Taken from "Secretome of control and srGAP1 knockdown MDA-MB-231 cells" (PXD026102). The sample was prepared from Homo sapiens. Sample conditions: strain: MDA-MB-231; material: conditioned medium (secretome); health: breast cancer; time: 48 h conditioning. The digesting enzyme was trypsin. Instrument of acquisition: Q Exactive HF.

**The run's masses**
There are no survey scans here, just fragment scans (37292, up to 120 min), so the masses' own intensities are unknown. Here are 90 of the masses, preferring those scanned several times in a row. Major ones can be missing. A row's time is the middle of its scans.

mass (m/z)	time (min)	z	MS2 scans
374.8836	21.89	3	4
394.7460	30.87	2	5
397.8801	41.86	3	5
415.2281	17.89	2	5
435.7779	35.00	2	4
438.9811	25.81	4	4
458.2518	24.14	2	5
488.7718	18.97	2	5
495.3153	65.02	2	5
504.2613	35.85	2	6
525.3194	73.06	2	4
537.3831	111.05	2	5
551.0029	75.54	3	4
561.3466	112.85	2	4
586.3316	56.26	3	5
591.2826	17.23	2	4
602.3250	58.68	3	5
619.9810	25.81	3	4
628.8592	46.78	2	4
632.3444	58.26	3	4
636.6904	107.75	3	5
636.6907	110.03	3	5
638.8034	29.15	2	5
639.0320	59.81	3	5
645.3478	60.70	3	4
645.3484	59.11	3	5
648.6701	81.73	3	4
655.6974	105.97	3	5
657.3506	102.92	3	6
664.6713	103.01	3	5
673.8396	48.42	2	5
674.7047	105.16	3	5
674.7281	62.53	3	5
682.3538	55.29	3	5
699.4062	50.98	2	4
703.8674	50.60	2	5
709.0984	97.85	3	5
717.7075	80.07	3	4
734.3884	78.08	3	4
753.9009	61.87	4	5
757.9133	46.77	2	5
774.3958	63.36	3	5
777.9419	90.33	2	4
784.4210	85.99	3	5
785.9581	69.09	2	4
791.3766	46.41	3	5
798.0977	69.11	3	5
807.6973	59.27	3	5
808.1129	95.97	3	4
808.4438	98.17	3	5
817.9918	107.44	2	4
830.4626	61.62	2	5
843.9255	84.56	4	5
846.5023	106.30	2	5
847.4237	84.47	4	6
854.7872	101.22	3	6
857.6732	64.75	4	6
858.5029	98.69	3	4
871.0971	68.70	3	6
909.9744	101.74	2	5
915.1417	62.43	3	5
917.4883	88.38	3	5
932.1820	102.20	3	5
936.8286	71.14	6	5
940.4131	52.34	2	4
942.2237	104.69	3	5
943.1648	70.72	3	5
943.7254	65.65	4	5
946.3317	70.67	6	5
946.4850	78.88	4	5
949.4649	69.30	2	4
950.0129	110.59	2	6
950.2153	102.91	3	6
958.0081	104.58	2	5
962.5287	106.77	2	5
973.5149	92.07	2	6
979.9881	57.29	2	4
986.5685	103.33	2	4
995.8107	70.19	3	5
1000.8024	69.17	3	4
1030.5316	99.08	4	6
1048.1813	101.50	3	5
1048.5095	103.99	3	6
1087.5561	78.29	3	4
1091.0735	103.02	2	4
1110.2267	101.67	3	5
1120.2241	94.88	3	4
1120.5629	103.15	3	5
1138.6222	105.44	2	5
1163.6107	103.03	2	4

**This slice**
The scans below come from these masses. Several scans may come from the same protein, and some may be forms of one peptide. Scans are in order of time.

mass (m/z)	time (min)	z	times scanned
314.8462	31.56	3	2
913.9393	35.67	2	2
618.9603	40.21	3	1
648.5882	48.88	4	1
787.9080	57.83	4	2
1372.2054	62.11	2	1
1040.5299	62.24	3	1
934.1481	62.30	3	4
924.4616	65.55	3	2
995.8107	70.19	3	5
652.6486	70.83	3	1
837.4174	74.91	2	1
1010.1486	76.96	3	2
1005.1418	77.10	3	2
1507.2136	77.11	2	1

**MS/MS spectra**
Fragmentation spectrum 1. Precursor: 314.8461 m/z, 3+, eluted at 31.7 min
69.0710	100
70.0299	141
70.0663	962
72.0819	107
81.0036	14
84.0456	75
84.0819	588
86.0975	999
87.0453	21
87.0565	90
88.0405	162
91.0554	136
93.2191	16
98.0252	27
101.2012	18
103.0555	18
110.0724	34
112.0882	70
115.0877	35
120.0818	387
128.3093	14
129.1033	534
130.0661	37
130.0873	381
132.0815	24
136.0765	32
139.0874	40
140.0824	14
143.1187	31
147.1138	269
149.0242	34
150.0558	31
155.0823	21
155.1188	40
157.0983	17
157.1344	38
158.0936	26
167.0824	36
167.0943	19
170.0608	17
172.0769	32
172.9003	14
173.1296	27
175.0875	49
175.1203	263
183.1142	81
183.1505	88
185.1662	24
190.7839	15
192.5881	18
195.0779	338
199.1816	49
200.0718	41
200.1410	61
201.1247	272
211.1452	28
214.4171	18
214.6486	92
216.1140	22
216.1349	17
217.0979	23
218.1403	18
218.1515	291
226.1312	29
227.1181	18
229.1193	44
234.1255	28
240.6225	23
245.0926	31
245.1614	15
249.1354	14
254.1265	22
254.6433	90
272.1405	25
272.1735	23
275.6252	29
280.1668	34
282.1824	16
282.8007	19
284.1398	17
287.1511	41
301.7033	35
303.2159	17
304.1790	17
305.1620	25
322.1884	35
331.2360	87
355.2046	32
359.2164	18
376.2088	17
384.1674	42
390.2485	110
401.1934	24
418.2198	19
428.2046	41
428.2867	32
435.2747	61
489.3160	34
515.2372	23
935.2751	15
Rank 1: N[Ammonia-loss]FRNPLAK
P(correct): 0.45
Other possibilities: NFRN[Ammonia-loss]PLAK (0.25)
Protein: Alpha-enolase (ENO1, P06733), if the peptide is right
Fragment annotation for the first candidate:
70.0299: a1
70.0663: immonium P
84.0819: immonium K-NH3
86.0975: immonium L/I
87.0565: immonium N
112.0882: immonium R-NH3
120.0818: immonium F
129.1033: y1-H2O
130.0873: y1-NH3
147.1138: y1
183.1505: internal-PL-CO
192.5881: b3-NH3++
200.1410: y2-H2O
201.1247: y2-NH3
211.1452: internal-PL
214.6486: y4++
217.0979: a2
218.1515: y2
245.0926: b2
282.1824: internal-PLA
304.1790: internal-FR
331.2360: y3
384.1674: b3-NH3
401.1934: b3
418.2198: internal-FRN
428.2867: y4
515.2372: b4

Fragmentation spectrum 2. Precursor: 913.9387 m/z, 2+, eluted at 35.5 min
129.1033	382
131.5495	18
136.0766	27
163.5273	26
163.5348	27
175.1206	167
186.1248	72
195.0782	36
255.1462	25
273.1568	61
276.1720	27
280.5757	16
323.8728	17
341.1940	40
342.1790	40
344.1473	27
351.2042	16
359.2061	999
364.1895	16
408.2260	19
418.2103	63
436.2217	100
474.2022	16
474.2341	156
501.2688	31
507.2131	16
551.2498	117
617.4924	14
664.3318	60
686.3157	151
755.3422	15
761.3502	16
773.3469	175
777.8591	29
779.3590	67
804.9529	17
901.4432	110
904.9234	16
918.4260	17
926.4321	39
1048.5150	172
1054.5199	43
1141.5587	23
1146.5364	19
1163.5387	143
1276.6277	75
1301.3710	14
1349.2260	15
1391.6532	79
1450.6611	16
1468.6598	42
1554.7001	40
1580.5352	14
Rank 1: SGKYDLDFKSPDDPSR
P(correct): 0.99
Protein: Alpha-enolase (ENO1, P06733)
Fragment annotation:
136.0766: immonium Y
175.1206: y1
186.1248: internal-GK
255.1462: b3-H2O
273.1568: b3
276.1720: internal-FK
341.1940: y3-H2O
342.1790: y3-NH3
344.1473: internal-DLD
359.2061: y3
408.2260: a4
418.2103: b4-H2O
436.2217: b4
474.2341: y4
507.2131: internal-YDLD
551.2498: b5
664.3318: b6
686.3157: y6
755.3422: y7-H2O
761.3502: b7-H2O
773.3469: y7
777.8591: y13++
779.3590: b7
901.4432: y8
904.9234: p-H2O++
926.4321: b8
1048.5150: y9
1054.5199: b9
1141.5587: b10
1163.5387: y10
1276.6277: y11
1391.6532: y12
1450.6611: b13-H2O
1468.6598: b13
1554.7001: y13

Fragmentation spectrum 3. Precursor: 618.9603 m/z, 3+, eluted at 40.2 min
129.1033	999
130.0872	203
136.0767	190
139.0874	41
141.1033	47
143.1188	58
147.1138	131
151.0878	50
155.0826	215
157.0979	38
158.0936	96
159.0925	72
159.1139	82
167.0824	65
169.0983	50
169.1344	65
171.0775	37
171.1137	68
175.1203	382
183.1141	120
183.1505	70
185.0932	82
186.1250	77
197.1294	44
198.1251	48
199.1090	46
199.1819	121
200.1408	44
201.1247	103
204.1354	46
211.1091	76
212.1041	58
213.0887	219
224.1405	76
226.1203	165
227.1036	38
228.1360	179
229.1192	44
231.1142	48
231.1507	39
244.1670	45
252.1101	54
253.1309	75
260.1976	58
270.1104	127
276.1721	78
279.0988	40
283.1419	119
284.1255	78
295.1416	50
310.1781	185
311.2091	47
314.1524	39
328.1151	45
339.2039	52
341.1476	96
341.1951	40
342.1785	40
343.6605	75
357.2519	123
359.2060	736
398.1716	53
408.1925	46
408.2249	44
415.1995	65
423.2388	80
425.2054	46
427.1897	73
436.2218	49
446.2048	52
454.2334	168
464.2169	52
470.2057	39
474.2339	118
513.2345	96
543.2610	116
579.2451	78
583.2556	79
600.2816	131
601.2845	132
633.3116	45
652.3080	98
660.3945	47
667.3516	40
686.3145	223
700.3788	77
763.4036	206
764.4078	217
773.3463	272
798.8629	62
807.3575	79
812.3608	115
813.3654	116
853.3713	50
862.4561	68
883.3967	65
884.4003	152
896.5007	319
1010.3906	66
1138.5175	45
Compared with scan 2, this peptide measures about 28.00 Da heavier. Shared peaks include scan 2's y1, y3, y4, y6 and y7. Moved by the same mass: scan 2's b4 to 464.2169, b5 to 579.2451, b7 to 807.3575.
Rank 1: [Formyl]-SGKYDLDFKSPDDPSR
P(correct): 0.80
Other possibilities: S[Formyl]GKYDLDFKSPDDPSR (0.10)
Protein: Alpha-enolase (ENO1, P06733)
Fragment annotation for the first candidate:
136.0767: immonium Y
158.0936: y1-NH3
175.1203: y1
283.1419: b3-H2O
284.1255: b3-NH3
328.1151: internal-PDD
341.1951: y3-H2O
342.1785: y3-NH3
343.6605: y6++
359.2060: y3
436.2218: a4
446.2048: b4-H2O
464.2169: b4
474.2339: y4
579.2451: b5
686.3145: y6
773.3463: y7
807.3575: b7

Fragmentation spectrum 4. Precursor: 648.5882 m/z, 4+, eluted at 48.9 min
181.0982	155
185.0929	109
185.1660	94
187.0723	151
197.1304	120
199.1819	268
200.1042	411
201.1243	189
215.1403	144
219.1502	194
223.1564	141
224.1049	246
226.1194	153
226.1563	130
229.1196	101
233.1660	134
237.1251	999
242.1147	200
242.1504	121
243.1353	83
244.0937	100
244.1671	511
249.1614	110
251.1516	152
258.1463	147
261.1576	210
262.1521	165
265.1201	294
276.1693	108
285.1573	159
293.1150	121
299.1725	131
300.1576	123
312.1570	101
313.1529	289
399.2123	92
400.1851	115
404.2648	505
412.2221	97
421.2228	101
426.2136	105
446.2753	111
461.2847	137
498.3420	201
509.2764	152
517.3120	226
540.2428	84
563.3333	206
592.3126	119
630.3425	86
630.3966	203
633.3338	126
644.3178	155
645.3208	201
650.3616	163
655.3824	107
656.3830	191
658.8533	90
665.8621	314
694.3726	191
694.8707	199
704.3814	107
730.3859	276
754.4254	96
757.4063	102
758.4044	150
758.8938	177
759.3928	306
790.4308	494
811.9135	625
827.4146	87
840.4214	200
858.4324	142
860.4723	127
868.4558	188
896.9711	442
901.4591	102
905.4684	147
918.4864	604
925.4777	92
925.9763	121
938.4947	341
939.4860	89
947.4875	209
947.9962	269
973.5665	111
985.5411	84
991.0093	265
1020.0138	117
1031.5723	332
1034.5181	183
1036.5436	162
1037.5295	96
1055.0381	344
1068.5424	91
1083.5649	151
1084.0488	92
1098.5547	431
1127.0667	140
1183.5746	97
Rank 1: no peptide assigned

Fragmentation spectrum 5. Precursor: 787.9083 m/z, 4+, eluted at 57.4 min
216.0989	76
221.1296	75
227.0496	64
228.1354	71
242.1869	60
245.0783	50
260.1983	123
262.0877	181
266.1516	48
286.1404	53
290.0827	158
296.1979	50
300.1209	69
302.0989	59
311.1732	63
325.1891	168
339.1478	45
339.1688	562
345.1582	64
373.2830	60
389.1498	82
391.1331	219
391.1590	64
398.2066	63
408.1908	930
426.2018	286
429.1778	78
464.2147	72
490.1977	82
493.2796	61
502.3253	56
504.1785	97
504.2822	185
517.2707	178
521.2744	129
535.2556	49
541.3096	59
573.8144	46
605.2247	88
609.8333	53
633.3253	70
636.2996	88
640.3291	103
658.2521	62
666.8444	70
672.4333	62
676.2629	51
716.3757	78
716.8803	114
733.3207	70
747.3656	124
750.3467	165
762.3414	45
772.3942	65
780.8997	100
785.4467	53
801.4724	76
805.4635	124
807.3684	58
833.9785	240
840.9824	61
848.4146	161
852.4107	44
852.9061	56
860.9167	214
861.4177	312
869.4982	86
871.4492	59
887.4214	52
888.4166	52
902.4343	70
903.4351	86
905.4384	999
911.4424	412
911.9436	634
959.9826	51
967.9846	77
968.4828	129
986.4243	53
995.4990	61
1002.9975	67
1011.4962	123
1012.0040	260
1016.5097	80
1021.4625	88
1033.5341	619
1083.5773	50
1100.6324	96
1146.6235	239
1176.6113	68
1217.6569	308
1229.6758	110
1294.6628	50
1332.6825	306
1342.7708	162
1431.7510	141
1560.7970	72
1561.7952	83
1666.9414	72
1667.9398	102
Rank 1: YGKDATNVGDEGGFAPNILENK[Carbamidomethyl]EGLELLK
P(correct): 0.35
Protein: Alpha-enolase (ENO1, P06733), if the peptide is right
Fragment annotation:
242.1869: y2-H2O
260.1983: y2
373.2830: y3
464.2147: b4
502.3253: y4
535.2556: b5
636.2996: b6
672.4333: y6
733.3207: b7-NH3
750.3467: b7
785.4467: y13++
801.4724: y7
833.9785: y14++
869.4982: y15++
888.4166: b9-H2O
1021.4625: b10
1100.6324: y9
1229.6758: y10
1342.7708: y11
1666.9414: y14
1667.9398: y14 13C

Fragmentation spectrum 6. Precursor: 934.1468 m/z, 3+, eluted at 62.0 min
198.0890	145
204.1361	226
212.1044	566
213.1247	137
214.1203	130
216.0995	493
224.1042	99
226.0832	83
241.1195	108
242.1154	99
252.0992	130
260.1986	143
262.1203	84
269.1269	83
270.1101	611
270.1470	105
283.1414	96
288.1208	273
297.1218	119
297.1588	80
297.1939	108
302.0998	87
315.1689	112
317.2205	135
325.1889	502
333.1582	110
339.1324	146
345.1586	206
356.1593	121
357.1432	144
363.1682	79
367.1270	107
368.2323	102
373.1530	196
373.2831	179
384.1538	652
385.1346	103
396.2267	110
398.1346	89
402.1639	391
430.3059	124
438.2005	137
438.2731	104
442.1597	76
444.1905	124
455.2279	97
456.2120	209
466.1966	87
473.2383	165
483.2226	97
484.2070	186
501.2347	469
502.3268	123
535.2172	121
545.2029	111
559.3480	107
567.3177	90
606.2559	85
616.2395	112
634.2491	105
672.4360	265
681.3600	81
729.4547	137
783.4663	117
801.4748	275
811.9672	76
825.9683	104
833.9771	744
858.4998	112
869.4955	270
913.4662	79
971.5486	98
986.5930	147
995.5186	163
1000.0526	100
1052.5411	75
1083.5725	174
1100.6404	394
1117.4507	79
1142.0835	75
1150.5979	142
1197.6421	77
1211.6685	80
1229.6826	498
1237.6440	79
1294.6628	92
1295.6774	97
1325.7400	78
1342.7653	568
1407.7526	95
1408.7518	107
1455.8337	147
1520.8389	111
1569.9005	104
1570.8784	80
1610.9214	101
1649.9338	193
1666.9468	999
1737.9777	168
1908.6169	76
Rank 1: DATNVGDEGGFAPNILENK[Carbamidomethyl]EGLELLK
P(correct): 0.30
Other possibilities: DATNVGDEGGFAPNILENKEGLELLK[Carbamidomethyl] (0.30); DATNVGDEGGFAPNILENKEGLE[Carbamidomethyl]LLK (0.10)
Protein: Alpha-enolase (ENO1, P06733), if the peptide is right
Fragment annotation for the first candidate:
198.0890: internal-TN-H2O
212.1044: internal-PN
214.1203: internal-NV
216.0995: internal-TN
260.1986: y2
262.1203: internal-GGF
270.1101: b3-H2O
283.1414: internal-APN
288.1208: b3
297.1588: internal-K[Carbamidomethyl]E-H2O
302.0998: internal-GDE
315.1689: internal-K[Carbamidomethyl]E
325.1889: internal-PNI
333.1582: internal-GGFA
373.2831: y3
384.1538: b4-H2O
385.1346: b4-NH3
396.2267: internal-APNI
402.1639: b4
438.2731: internal-PNIL
473.2383: a5
483.2226: b5-H2O
484.2070: b5-NH3
501.2347: b5
502.3268: y4
567.3177: internal-PNILE
672.4360: y6
681.3600: internal-PNILEN
783.4663: y7-H2O
801.4748: y7
833.9771: y14++
869.4955: y15++
971.5486: y17++
986.5930: y8
1000.0526: y18++
1100.6404: y9
1117.4507: b12-NH3
1142.0835: y21-NH3++
1150.5979: y21++
1211.6685: y10-H2O
1229.6826: y10
1325.7400: y11-NH3
1342.7653: y11
1569.9005: y13
1649.9338: y14-NH3
1666.9468: y14
1737.9777: y15

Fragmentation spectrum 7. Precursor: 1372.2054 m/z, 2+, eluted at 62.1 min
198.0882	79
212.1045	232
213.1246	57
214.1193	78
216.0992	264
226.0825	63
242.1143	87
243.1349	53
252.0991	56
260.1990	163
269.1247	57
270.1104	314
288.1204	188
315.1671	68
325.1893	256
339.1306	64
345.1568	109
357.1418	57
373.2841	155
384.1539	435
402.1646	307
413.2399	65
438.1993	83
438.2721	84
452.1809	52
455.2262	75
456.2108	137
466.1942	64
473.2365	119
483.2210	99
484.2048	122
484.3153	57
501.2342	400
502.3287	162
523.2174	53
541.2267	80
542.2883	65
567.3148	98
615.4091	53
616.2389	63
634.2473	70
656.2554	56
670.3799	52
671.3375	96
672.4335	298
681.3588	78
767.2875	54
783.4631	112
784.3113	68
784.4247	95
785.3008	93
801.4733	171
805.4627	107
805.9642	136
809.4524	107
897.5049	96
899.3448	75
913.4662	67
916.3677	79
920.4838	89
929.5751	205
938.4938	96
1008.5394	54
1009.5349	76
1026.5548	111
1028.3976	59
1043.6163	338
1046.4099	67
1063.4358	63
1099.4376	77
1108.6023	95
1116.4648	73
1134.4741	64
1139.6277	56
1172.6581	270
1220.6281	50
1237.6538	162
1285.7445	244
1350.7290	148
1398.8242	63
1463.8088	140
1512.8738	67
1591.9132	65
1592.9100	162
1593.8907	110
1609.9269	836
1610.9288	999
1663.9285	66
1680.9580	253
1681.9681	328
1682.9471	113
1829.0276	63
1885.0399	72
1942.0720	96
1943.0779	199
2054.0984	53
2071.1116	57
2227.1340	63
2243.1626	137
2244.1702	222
Rank 1: DATNVGDEGGFAPNILENKEGLELLK
P(correct): 0.99
Protein: Alpha-enolase (ENO1, P06733)
Fragment annotation:
198.0882: internal-TN-H2O
212.1045: internal-PN
214.1193: internal-NV
216.0992: internal-TN
243.1349: internal-LE
260.1990: y2
270.1104: b3-H2O
288.1204: b3
315.1671: internal-TNV
325.1893: internal-PNI
373.2841: y3
384.1539: b4-H2O
402.1646: b4
413.2399: internal-GLEL
438.2721: internal-PNIL
473.2365: a5
483.2210: b5-H2O
484.2048: b5-NH3
484.3153: y4-H2O
501.2342: b5
502.3287: y4
541.2267: b6-NH3
567.3148: internal-PNILE
615.4091: y5
656.2554: b7-NH3
672.4335: y6
681.3588: internal-PNILEN
783.4631: y7-H2O
784.3113: b8-H2O
785.3008: b8-NH3
801.4733: y7
805.4627: y14++
805.9642: y14++ 13C
899.3448: b10-NH3
916.3677: b10
929.5751: y8
1043.6163: y9
1046.4099: b11-NH3
1063.4358: b11
1116.4648: b12-H2O
1134.4741: b12
1172.6581: y10
1285.7445: y11
1398.8242: y12
1512.8738: y13
1591.9132: y14-H2O
1592.9100: y14-NH3
1609.9269: y14
1610.9288: y14 13C
1663.9285: y15-NH3
1680.9580: y15
1681.9681: y15 13C
1885.0399: y17
1942.0720: y18
1943.0779: y18 13C
2054.0984: y19-NH3
2071.1116: y19
2243.1626: y21
2244.1702: y21 13C

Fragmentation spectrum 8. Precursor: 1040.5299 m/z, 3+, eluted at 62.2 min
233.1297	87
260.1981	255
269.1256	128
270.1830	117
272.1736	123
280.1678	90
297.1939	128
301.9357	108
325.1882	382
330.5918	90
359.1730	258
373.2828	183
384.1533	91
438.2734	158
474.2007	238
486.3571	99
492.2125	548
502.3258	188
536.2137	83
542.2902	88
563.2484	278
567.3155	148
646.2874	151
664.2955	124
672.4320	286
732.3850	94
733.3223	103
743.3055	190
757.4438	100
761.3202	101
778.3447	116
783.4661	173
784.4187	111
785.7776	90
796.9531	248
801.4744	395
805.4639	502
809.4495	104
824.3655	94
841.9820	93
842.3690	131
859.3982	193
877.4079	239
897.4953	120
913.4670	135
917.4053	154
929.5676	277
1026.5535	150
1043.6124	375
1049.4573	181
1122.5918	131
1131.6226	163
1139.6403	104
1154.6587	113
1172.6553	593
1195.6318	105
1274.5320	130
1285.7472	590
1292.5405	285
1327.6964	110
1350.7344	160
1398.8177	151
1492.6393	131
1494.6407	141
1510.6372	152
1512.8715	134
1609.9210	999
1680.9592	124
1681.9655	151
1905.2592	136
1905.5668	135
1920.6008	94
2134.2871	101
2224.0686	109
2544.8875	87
Compared with scan 7, the neutral mass is about 376.17 Da heavier. Shared peaks include scan 7's y9, y10, y11, y12, y13, y14, y14++ and y15. Shifted by that mass: that scan's b3 to 664.2955 (b6 here), b4 to 778.3447 (b7 here), b5 to 877.4079 (b8 here), b10 to 1292.5405 (b13 here), b12 to 1510.6372 (b15 here).
Rank 1: [Formyl]-YGKDATNVGDEGGFAPNILENKEGLELLK
P(correct): 0.90
Protein: Alpha-enolase (ENO1, P06733)
Fragment annotation:
260.1981: y2
325.1882: internal-PNI
359.1730: b3-H2O
373.2828: y3
438.2734: internal-PNIL
474.2007: b4-H2O
492.2125: b4
502.3258: y4
563.2484: b5
567.3155: internal-PNILE
646.2874: b6-H2O
664.2955: b6
672.4320: y6
761.3202: b7-NH3
778.3447: b7
783.4661: y7-H2O
796.9531: y14-NH3++
801.4744: y7
805.4639: y14++
859.3982: b8-H2O
877.4079: b8
917.4053: b9-NH3
929.5676: y8
1043.6124: y9
1049.4573: b10
1172.6553: y10
1274.5320: b13-H2O
1285.7472: y11
1292.5405: b13
1398.8177: y12
1492.6393: b15-H2O
1510.6372: b15
1512.8715: y13
1609.9210: y14
1680.9592: y15
1681.9655: y15 13C

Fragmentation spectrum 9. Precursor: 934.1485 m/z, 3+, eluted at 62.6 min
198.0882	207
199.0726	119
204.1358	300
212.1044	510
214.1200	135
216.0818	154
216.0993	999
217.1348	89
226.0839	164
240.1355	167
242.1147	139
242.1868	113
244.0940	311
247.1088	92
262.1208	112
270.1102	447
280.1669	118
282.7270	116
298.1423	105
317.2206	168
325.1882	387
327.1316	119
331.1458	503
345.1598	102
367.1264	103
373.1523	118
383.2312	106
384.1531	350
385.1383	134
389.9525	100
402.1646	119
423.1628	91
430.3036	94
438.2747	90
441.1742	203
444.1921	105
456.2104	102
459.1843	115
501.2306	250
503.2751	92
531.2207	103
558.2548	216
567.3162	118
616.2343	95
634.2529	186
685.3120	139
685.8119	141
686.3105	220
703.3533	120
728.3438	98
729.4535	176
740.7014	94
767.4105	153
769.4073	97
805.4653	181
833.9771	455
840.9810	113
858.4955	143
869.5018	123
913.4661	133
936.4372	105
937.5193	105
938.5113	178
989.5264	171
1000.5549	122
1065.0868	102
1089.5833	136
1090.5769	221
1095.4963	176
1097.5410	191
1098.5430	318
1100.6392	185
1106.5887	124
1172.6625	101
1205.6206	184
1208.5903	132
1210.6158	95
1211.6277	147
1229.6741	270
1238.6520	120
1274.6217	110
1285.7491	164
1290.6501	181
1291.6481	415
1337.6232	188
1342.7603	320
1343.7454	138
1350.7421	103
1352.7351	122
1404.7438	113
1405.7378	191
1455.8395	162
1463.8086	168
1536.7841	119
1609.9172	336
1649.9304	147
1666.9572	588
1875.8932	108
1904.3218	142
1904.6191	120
Rank 1: unknown

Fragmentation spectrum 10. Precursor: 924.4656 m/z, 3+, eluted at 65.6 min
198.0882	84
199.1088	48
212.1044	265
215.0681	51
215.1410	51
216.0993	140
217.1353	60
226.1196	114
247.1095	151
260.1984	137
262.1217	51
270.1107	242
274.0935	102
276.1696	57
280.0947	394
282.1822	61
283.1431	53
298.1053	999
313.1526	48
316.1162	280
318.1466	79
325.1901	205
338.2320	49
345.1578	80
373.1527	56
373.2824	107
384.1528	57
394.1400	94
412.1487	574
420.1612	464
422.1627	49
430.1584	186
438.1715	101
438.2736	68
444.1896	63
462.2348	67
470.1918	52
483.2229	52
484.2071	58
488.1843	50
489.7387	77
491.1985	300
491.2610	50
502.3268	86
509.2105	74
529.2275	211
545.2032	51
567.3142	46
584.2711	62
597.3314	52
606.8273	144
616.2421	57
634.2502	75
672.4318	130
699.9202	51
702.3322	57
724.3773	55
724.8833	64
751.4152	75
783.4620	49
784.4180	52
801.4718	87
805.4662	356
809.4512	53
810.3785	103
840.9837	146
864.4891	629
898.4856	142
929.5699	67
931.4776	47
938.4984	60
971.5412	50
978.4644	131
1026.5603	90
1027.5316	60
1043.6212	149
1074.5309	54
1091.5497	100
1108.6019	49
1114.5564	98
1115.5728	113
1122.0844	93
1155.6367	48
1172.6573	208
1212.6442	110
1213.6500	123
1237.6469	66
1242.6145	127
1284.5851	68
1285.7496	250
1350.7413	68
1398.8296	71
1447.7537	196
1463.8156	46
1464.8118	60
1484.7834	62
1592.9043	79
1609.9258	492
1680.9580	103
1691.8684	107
Relative to scan 7, this peptide measures about 27.98 Da heavier. Recurring here: that scan's y8, y9, y10, y11, y12, y14, y14++ and y15.
Rank 1: [Formyl]-DATNVGDEGGFAPNILENKEGLELLK
P(correct): 0.90
Protein: Alpha-enolase (ENO1, P06733)
Fragment annotation:
198.0882: internal-TN-H2O
212.1044: internal-PN
215.0681: b2
216.0993: internal-TN
260.1984: y2
262.1217: internal-GGF
283.1431: internal-APN
298.1053: b3-H2O
316.1162: b3
325.1901: internal-PNI
373.2824: y3
412.1487: b4-H2O
430.1584: b4
438.2736: internal-PNIL
502.3268: y4
529.2275: b5
567.3142: internal-PNILE
672.4318: y6
699.9202: y12++
783.4620: y7-H2O
801.4718: y7
805.4662: y14++
840.9837: y15++
929.5699: y8
971.5412: y18++
1043.6212: y9
1122.0844: y21++
1155.6367: y10-NH3
1172.6573: y10
1285.7496: y11
1398.8296: y12
1592.9043: y14-NH3
1609.9258: y14
1680.9580: y15

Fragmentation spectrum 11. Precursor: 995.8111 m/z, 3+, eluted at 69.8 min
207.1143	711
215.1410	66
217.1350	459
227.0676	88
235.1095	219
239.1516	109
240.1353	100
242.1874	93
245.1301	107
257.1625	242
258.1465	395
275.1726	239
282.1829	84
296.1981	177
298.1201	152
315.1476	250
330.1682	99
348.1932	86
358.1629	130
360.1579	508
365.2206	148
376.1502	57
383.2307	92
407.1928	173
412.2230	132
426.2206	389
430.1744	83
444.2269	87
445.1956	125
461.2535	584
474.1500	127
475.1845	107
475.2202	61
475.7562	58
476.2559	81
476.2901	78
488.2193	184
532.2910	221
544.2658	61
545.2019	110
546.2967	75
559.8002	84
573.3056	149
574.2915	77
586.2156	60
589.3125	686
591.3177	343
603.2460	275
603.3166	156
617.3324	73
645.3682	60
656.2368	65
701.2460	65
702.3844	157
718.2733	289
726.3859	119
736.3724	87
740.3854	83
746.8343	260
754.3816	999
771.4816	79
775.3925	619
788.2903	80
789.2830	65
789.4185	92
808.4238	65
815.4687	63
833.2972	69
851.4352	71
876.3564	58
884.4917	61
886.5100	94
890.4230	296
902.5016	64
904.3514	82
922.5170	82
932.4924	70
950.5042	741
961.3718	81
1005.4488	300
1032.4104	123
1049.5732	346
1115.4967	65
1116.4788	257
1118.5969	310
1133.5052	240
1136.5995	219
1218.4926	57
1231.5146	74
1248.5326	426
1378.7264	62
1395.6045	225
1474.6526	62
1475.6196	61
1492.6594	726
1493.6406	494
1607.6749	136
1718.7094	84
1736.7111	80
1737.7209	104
Rank 1: SFIKDYPVVSIEDPFDQDDWGAWQK
P(correct): 0.99
Protein: Alpha-enolase (ENO1, P06733)
Fragment annotation:
207.1143: a2
217.1350: internal-PF-CO
235.1095: b2
242.1874: internal-IK
245.1301: internal-PF
257.1625: y2-H2O
258.1465: y2-NH3
275.1726: y2
296.1981: internal-PVV
315.1476: internal-WQ
330.1682: internal-SIE
348.1932: b3
358.1629: internal-IED
360.1579: internal-DPF
376.1502: internal-DYP
383.2307: internal-PVVS
407.1928: internal-KDY
426.2206: b7++
430.1744: internal-DWGA
444.2269: y3-NH3
445.1956: internal-SIED
461.2535: y3
474.1500: internal-DQDD
475.1845: internal-DPFD
475.2202: internal-DYPV
475.7562: b8++
476.2901: b4
488.2193: internal-PFDQ
532.2910: y4
545.2019: internal-QDDW
559.8002: b10-H2O++
573.3056: b5-H2O
574.2915: b5-NH3
589.3125: y5
591.3177: b5
603.2460: internal-PFDQD
718.2733: internal-PFDQDD
726.3859: a6
736.3724: b6-H2O
746.8343: y12++
754.3816: b6
775.3925: y6
851.4352: b7
890.4230: y7
932.4924: b8-H2O
950.5042: b8
1005.4488: y8
1049.5732: b9
1115.4967: y9-H2O
1116.4788: y9-NH3
1118.5969: b10-H2O
1133.5052: y9
1136.5995: b10
1231.5146: y10-NH3
1248.5326: y10
1378.7264: b12
1395.6045: y11
1474.6526: y12-H2O
1475.6196: y12-NH3
1492.6594: y12
1607.6749: y13
1718.7094: y14-H2O

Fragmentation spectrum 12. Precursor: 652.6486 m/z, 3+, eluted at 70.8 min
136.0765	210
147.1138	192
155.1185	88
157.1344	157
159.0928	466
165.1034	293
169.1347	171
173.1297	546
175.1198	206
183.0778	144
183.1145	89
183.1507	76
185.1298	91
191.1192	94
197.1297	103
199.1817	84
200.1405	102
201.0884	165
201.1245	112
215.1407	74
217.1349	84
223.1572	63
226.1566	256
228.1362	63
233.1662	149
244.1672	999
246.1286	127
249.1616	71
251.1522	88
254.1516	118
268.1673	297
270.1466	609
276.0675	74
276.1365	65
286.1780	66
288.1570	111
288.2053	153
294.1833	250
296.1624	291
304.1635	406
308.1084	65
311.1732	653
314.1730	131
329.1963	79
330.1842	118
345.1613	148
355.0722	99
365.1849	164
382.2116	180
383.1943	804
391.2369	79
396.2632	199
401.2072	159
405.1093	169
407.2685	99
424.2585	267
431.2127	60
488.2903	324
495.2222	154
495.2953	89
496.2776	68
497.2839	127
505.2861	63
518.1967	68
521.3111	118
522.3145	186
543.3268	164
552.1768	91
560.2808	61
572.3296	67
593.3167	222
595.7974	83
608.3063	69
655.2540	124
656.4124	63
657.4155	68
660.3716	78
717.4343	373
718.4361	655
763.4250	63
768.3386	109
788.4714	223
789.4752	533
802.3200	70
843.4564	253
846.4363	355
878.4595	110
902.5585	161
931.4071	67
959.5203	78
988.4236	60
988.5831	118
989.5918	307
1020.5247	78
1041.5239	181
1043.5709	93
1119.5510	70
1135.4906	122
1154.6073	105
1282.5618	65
Rank 1: FC[Carbamidomethyl]DEIHLYGFWPFPK
P(correct): 0.99
Protein: CMP-N-acetylneuraminate-poly-alpha-2,8-sialyltransferase (ST8SIA4, Q92187)
Fragment annotation:
136.0765: immonium Y
147.1138: y1
159.0928: immonium W
226.1566: y2-H2O
244.1672: y2
308.1084: b2
391.2369: y3
488.2903: y4
552.1768: b4
802.3200: b6
878.4595: y7
1041.5239: y8
1135.4906: b9
1154.6073: y9
1282.5618: b10

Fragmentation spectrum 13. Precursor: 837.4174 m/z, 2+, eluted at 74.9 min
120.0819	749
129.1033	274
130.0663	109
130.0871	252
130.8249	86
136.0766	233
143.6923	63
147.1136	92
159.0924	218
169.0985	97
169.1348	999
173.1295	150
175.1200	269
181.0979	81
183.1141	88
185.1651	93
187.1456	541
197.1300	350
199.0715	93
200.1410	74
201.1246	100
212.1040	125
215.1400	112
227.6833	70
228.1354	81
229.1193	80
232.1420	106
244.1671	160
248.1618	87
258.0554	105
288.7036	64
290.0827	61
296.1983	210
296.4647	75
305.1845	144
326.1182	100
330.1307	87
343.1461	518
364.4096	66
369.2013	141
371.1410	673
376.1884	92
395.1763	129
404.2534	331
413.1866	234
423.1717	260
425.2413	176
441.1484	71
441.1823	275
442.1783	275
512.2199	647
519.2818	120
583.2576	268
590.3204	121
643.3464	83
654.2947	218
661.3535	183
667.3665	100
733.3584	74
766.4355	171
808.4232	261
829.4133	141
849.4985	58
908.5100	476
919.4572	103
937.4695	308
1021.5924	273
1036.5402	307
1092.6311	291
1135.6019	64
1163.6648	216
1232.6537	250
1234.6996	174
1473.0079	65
Rank 1: C[Carbamidomethyl]N[Ammonia-loss]LAPVVEFAADVGTK
P(correct): 0.75
Protein: CMP-N-acetylneuraminate-poly-alpha-2,8-sialyltransferase (ST8SIA4, Q92187), if the peptide is right
Fragment annotation:
120.0819: immonium F
129.1033: y1-H2O
130.0871: y1-NH3
147.1136: y1
248.1618: y2
258.0554: b2
296.1983: internal-PVV
305.1845: y3
343.1461: a3
371.1410: b3
376.1884: internal-VEF
404.2534: y4
425.2413: internal-PVVE
442.1783: b4
519.2818: y5
590.3204: y6
643.3464: y7-H2O
661.3535: y7
808.4232: y8
919.4572: y9-H2O
937.4695: y9
1036.5402: y10
1135.6019: y11
1232.6537: y12

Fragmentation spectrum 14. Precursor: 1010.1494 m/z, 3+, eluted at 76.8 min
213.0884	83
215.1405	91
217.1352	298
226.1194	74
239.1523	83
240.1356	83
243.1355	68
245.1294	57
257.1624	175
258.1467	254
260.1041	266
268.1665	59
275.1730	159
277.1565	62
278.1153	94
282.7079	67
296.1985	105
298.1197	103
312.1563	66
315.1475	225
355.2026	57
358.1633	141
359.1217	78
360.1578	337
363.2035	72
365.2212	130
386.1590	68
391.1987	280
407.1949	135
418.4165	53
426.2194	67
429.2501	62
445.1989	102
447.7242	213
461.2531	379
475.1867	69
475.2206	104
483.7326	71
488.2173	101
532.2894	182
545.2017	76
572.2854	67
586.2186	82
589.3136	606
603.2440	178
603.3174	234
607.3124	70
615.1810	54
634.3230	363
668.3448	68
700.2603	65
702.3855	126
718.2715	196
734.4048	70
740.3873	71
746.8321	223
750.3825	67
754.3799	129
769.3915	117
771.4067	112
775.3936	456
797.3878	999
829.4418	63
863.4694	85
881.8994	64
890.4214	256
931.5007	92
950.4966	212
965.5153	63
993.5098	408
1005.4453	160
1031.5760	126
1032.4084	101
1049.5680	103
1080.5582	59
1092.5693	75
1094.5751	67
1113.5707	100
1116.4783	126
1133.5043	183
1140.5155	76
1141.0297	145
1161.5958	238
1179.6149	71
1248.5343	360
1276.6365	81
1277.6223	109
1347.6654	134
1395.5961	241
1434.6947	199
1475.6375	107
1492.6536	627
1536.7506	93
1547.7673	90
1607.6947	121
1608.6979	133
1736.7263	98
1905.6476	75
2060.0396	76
Relative to scan 11, this peptide measures about 43.01 Da heavier. Shared peaks include scan 11's y7, y8, y9, y10, y11, y12, y12++ and y13. Shifted by that mass, divided by the ion's charge: scan 11's b3 to 391.1987, b5 to 634.3230, b6 to 797.3878, b7++ to 447.7242, b8 to 993.5098.
Rank 1: [Carbamyl]-SFIKDYPVVSIEDPFDQDDWGAWQK
P(correct): 0.90
Protein: Alpha-enolase (ENO1, P06733)
Fragment annotation:
213.0884: internal-DP
215.1405: internal-IE-CO
217.1352: internal-PF-CO
243.1355: internal-IE
245.1294: internal-PF
257.1624: y2-H2O
258.1467: y2-NH3
260.1041: b2-H2O
275.1730: y2
278.1153: b2
296.1985: internal-PVV
315.1475: internal-WQ
358.1633: internal-IED
359.1217: internal-DQD
360.1578: internal-DPF
363.2035: a3
391.1987: b3
407.1949: internal-KDY
447.7242: b7++
461.2531: y3
475.1867: internal-DPFD
475.2206: internal-DYPV
488.2173: internal-PFDQ
532.2894: y4
545.2017: internal-QDDW
572.2854: y5-NH3
589.3136: y5
603.2440: internal-PFDQD
634.3230: b5
718.2715: internal-PFDQDD
746.8321: y12++
769.3915: a6
775.3936: y6
797.3878: b6
890.4214: y7
965.5153: a8
993.5098: b8
1005.4453: y8
1092.5693: b9
1116.4783: y9-NH3
1133.5043: y9
1161.5958: b10-H2O
1179.6149: b10
1248.5343: y10
1395.5961: y11
1475.6375: y12-NH3
1492.6536: y12
1607.6947: y13
1608.6979: y13 13C
1736.7263: y14

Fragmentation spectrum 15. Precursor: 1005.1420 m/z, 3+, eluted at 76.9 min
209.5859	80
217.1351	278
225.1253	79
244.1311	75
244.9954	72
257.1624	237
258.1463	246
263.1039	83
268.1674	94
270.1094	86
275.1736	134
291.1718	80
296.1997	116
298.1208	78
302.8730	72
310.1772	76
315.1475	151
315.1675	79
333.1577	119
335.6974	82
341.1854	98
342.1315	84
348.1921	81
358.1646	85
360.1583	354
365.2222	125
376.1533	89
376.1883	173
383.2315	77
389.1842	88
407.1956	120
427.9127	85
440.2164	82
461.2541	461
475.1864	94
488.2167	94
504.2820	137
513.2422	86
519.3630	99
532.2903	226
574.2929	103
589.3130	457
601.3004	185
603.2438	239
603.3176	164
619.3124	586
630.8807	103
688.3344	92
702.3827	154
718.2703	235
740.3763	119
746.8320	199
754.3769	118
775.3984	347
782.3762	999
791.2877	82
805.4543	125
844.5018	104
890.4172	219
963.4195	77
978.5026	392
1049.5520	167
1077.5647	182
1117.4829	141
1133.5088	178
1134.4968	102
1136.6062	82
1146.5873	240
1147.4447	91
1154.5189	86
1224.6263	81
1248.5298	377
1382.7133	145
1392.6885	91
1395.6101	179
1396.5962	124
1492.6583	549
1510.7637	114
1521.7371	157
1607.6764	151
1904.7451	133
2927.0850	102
Compared with scan 11, the neutral mass is about 27.99 Da heavier. The peaks in common include that scan's y6, y7, y9, y10, y11, y12, y12++ and y13. Shifted by that mass: that scan's b2 to 263.1039, b3 to 376.1883, b4 to 504.2820, b5 to 619.3124, b6 to 782.3762.
Rank 1: [Formyl]-SFIKDYPVVSIEDPFDQDDWGAWQK
P(correct): 0.80
Other possibilities: S[Formyl]FIKDYPVVSIEDPFDQDDWGAWQK (0.05)
Protein: Alpha-enolase (ENO1, P06733)
Fragment annotation for the first candidate:
244.1311: b4-NH3++
257.1624: y2-H2O
258.1463: y2-NH3
263.1039: b2
275.1736: y2
296.1997: internal-PVV
315.1475: internal-WQ
342.1315: internal-EDP
348.1921: a3
358.1646: internal-IED
360.1583: internal-DPF
376.1533: internal-DYP
376.1883: b3
383.2315: internal-PVVS
407.1956: internal-KDY
440.2164: b7++
461.2541: y3
475.1864: internal-DPFD
488.2167: internal-PFDQ
504.2820: b4
532.2903: y4
574.2929: b10-NH3++
589.3130: y5
601.3004: b5-H2O
603.2438: internal-PFDQD
619.3124: b5
718.2703: internal-PFDQDD
746.8320: y12++
754.3769: a6
775.3984: y6
782.3762: b6
890.4172: y7
978.5026: b8
1077.5647: b9
1133.5088: y9
1146.5873: b10-H2O
1248.5298: y10
1395.6101: y11
1492.6583: y12
1521.7371: b13
1607.6764: y13

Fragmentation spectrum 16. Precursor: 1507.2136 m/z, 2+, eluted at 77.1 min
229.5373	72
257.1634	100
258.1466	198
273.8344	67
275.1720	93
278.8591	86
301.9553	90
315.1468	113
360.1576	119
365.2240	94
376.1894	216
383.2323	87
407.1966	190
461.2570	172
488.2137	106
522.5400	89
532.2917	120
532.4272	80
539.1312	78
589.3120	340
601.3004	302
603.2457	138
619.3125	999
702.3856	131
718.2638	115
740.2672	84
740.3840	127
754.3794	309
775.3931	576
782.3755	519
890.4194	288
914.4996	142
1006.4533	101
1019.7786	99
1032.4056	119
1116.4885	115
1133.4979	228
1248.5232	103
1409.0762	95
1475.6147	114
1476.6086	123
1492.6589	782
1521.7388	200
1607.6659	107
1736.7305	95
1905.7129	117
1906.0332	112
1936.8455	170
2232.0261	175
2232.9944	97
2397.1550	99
Relative to scan 11, the neutral mass is about 28.00 Da heavier. The peaks in common include that scan's y4, y5, y6, y7, y9, y10, y12 and y13. Moved by the same mass: that scan's b3 to 376.1894, b5 to 619.3125, b6 to 782.3755.
Rank 1: [Formyl]-SFIKDYPVVSIEDPFDQDDWGAWQK
P(correct): 0.85
Protein: Alpha-enolase (ENO1, P06733)
Fragment annotation:
257.1634: y2-H2O
258.1466: y2-NH3
275.1720: y2
315.1468: internal-WQ
360.1576: internal-DPF
376.1894: b3
383.2323: internal-PVVS
407.1966: internal-KDY
461.2570: y3
488.2137: internal-PFDQ
532.2917: y4
589.3120: y5
601.3004: b5-H2O
603.2457: internal-PFDQD
619.3125: b5
754.3794: a6
775.3931: y6
782.3755: b6
890.4194: y7
1116.4885: y9-NH3
1133.4979: y9
1248.5232: y10
1475.6147: y12-NH3
1476.6086: y12-NH3 13C
1492.6589: y12
1521.7388: b13
1607.6659: y13
1736.7305: y14
1936.8455: y16
2232.0261: y19

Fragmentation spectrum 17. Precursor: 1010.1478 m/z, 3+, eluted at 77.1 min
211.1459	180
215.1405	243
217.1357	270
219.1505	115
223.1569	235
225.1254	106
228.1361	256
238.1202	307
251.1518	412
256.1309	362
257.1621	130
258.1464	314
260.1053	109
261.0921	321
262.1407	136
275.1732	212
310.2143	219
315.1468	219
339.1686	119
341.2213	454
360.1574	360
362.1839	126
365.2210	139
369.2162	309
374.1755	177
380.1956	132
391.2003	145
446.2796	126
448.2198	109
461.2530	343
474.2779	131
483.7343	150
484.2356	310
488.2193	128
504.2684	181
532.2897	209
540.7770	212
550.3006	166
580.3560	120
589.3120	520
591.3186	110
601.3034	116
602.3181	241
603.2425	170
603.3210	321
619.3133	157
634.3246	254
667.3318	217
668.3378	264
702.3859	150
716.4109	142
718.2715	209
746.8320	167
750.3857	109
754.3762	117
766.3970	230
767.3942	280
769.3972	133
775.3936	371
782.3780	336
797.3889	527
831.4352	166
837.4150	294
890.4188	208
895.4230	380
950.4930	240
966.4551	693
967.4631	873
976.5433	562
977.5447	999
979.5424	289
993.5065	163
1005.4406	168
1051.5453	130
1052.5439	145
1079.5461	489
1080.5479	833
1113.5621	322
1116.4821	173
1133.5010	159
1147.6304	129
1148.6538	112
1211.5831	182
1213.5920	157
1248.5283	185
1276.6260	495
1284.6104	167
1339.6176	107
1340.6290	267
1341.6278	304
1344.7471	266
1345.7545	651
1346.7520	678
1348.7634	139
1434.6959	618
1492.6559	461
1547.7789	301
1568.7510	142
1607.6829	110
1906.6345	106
Same precursor as scan 14 and at about the same time. Shared peaks include that scan's y6, y7, y8, y9, y10, y12, y12++ and y13.
Rank 1: [Carbamyl]-SFIKDYPVVSIEDPFDQDDWGAWQK
P(correct): 0.85
Protein: Alpha-enolase (ENO1, P06733)
Fragment annotation:
257.1621: y2-H2O
258.1464: y2-NH3
260.1053: b2-H2O
275.1732: y2
391.2003: b3
461.2530: y3
532.2897: y4
589.3120: y5
634.3246: b5
746.8320: y12++
775.3936: y6
797.3889: b6
890.4188: y7
993.5065: b8
1005.4406: y8
1116.4821: y9-NH3
1133.5010: y9
1248.5283: y10
1492.6559: y12
1607.6829: y13

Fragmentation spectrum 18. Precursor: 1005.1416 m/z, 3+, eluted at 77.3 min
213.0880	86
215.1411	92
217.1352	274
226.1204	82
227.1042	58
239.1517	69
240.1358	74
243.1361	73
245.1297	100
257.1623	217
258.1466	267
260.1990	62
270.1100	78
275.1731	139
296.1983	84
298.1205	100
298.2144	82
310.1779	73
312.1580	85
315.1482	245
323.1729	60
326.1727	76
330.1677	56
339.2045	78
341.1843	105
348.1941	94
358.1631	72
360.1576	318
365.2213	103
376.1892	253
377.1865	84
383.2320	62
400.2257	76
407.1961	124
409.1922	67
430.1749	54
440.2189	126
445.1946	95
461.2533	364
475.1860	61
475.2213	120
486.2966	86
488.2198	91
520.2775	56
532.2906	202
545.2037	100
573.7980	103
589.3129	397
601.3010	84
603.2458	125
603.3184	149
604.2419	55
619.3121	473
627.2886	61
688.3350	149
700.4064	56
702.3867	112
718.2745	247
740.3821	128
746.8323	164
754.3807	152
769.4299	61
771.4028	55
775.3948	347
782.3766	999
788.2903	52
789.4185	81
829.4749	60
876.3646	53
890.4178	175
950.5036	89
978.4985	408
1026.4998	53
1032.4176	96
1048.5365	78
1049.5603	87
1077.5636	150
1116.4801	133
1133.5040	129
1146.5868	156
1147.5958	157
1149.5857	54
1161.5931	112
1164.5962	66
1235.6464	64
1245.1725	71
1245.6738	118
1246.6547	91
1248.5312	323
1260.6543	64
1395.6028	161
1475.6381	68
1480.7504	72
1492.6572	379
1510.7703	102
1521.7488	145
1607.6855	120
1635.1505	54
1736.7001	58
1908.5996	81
The same neutral mass as scan 16, at another charge and at about the same time. Recurring here: scan 16's y4, y5, y6, y7, y9, y10, y12 and y13.
Rank 1: [Formyl]-SFIKDYPVVSIEDPFDQDDWGAWQK
P(correct): 0.80
Other possibilities: S[Formyl]FIKDYPVVSIEDPFDQDDWGAWQK (0.10)
Protein: Alpha-enolase (ENO1, P06733)
Fragment annotation for the first candidate:
213.0880: internal-DP
215.1411: internal-IE-CO
217.1352: internal-PF-CO
243.1361: internal-IE
245.1297: internal-PF
257.1623: y2-H2O
258.1466: y2-NH3
275.1731: y2
296.1983: internal-PVV
312.1580: internal-SIE-H2O
315.1482: internal-WQ
330.1677: internal-SIE
348.1941: a3
358.1631: internal-IED
360.1576: internal-DPF
376.1892: b3
383.2320: internal-PVVS
407.1961: internal-KDY
430.1749: internal-DWGA
440.2189: b7++
445.1946: internal-SIED
461.2533: y3
475.1860: internal-DPFD
475.2213: internal-DYPV
488.2198: internal-PFDQ
520.2775: internal-IKDY
532.2906: y4
545.2037: internal-QDDW
573.7980: b10-H2O++
589.3129: y5
601.3010: b5-H2O
603.2458: internal-PFDQD
619.3121: b5
718.2745: internal-PFDQDD
746.8323: y12++
754.3807: a6
775.3948: y6
782.3766: b6
890.4178: y7
950.5036: a8
978.4985: b8
1077.5636: b9
1116.4801: y9-NH3
1133.5040: y9
1146.5868: b10-H2O
1147.5958: b10-H2O 13C
1164.5962: b10
1248.5312: y10
1260.6543: b11-NH3
1395.6028: y11
1475.6381: y12-NH3
1492.6572: y12
1521.7488: b13
1607.6855: y13

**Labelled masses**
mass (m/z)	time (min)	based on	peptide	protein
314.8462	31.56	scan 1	N[Ammonia-loss]FRNPLAK (only a guess)	ENO1, if the peptide is right
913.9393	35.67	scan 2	SGKYDLDFKSPDDPSR	ENO1
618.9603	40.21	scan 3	[Formyl]-SGKYDLDFKSPDDPSR (site uncertain)	ENO1
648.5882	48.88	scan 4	unlabelled	-
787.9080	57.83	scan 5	YGKDATNVGDEGGFAPNILENK[Carbamidomethyl]EGLELLK (only a guess)	ENO1, if the peptide is right
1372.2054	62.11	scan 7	DATNVGDEGGFAPNILENKEGLELLK	ENO1
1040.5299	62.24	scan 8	[Formyl]-YGKDATNVGDEGGFAPNILENKEGLELLK	ENO1
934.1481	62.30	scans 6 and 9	DATNVGDEGGFAPNILENK[Carbamidomethyl]EGLELLK (only a guess)	ENO1, if the peptide is right
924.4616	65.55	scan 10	[Formyl]-DATNVGDEGGFAPNILENKEGLELLK	ENO1
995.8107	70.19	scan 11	SFIKDYPVVSIEDPFDQDDWGAWQK	ENO1
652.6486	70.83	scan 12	FC[Carbamidomethyl]DEIHLYGFWPFPK	ST8SIA4
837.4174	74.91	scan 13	C[Carbamidomethyl]N[Ammonia-loss]LAPVVEFAADVGTK (uncertain)	ST8SIA4, if the peptide is right
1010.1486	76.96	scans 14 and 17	[Carbamyl]-SFIKDYPVVSIEDPFDQDDWGAWQK	ENO1
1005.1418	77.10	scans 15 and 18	[Formyl]-SFIKDYPVVSIEDPFDQDDWGAWQK (site uncertain)	ENO1
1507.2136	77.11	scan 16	[Formyl]-SFIKDYPVVSIEDPFDQDDWGAWQK	ENO1

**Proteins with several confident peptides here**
- Scans 2, 3, 7, 8, 10, 11, 14, 15, 16, 17 and 18: 4 peptides of Alpha-enolase (ENO1, P06733). These scans cover residues 200-228, 254-269 and 282-306 of its 434 residues. Scans 1, 5 and 6 may belong here too.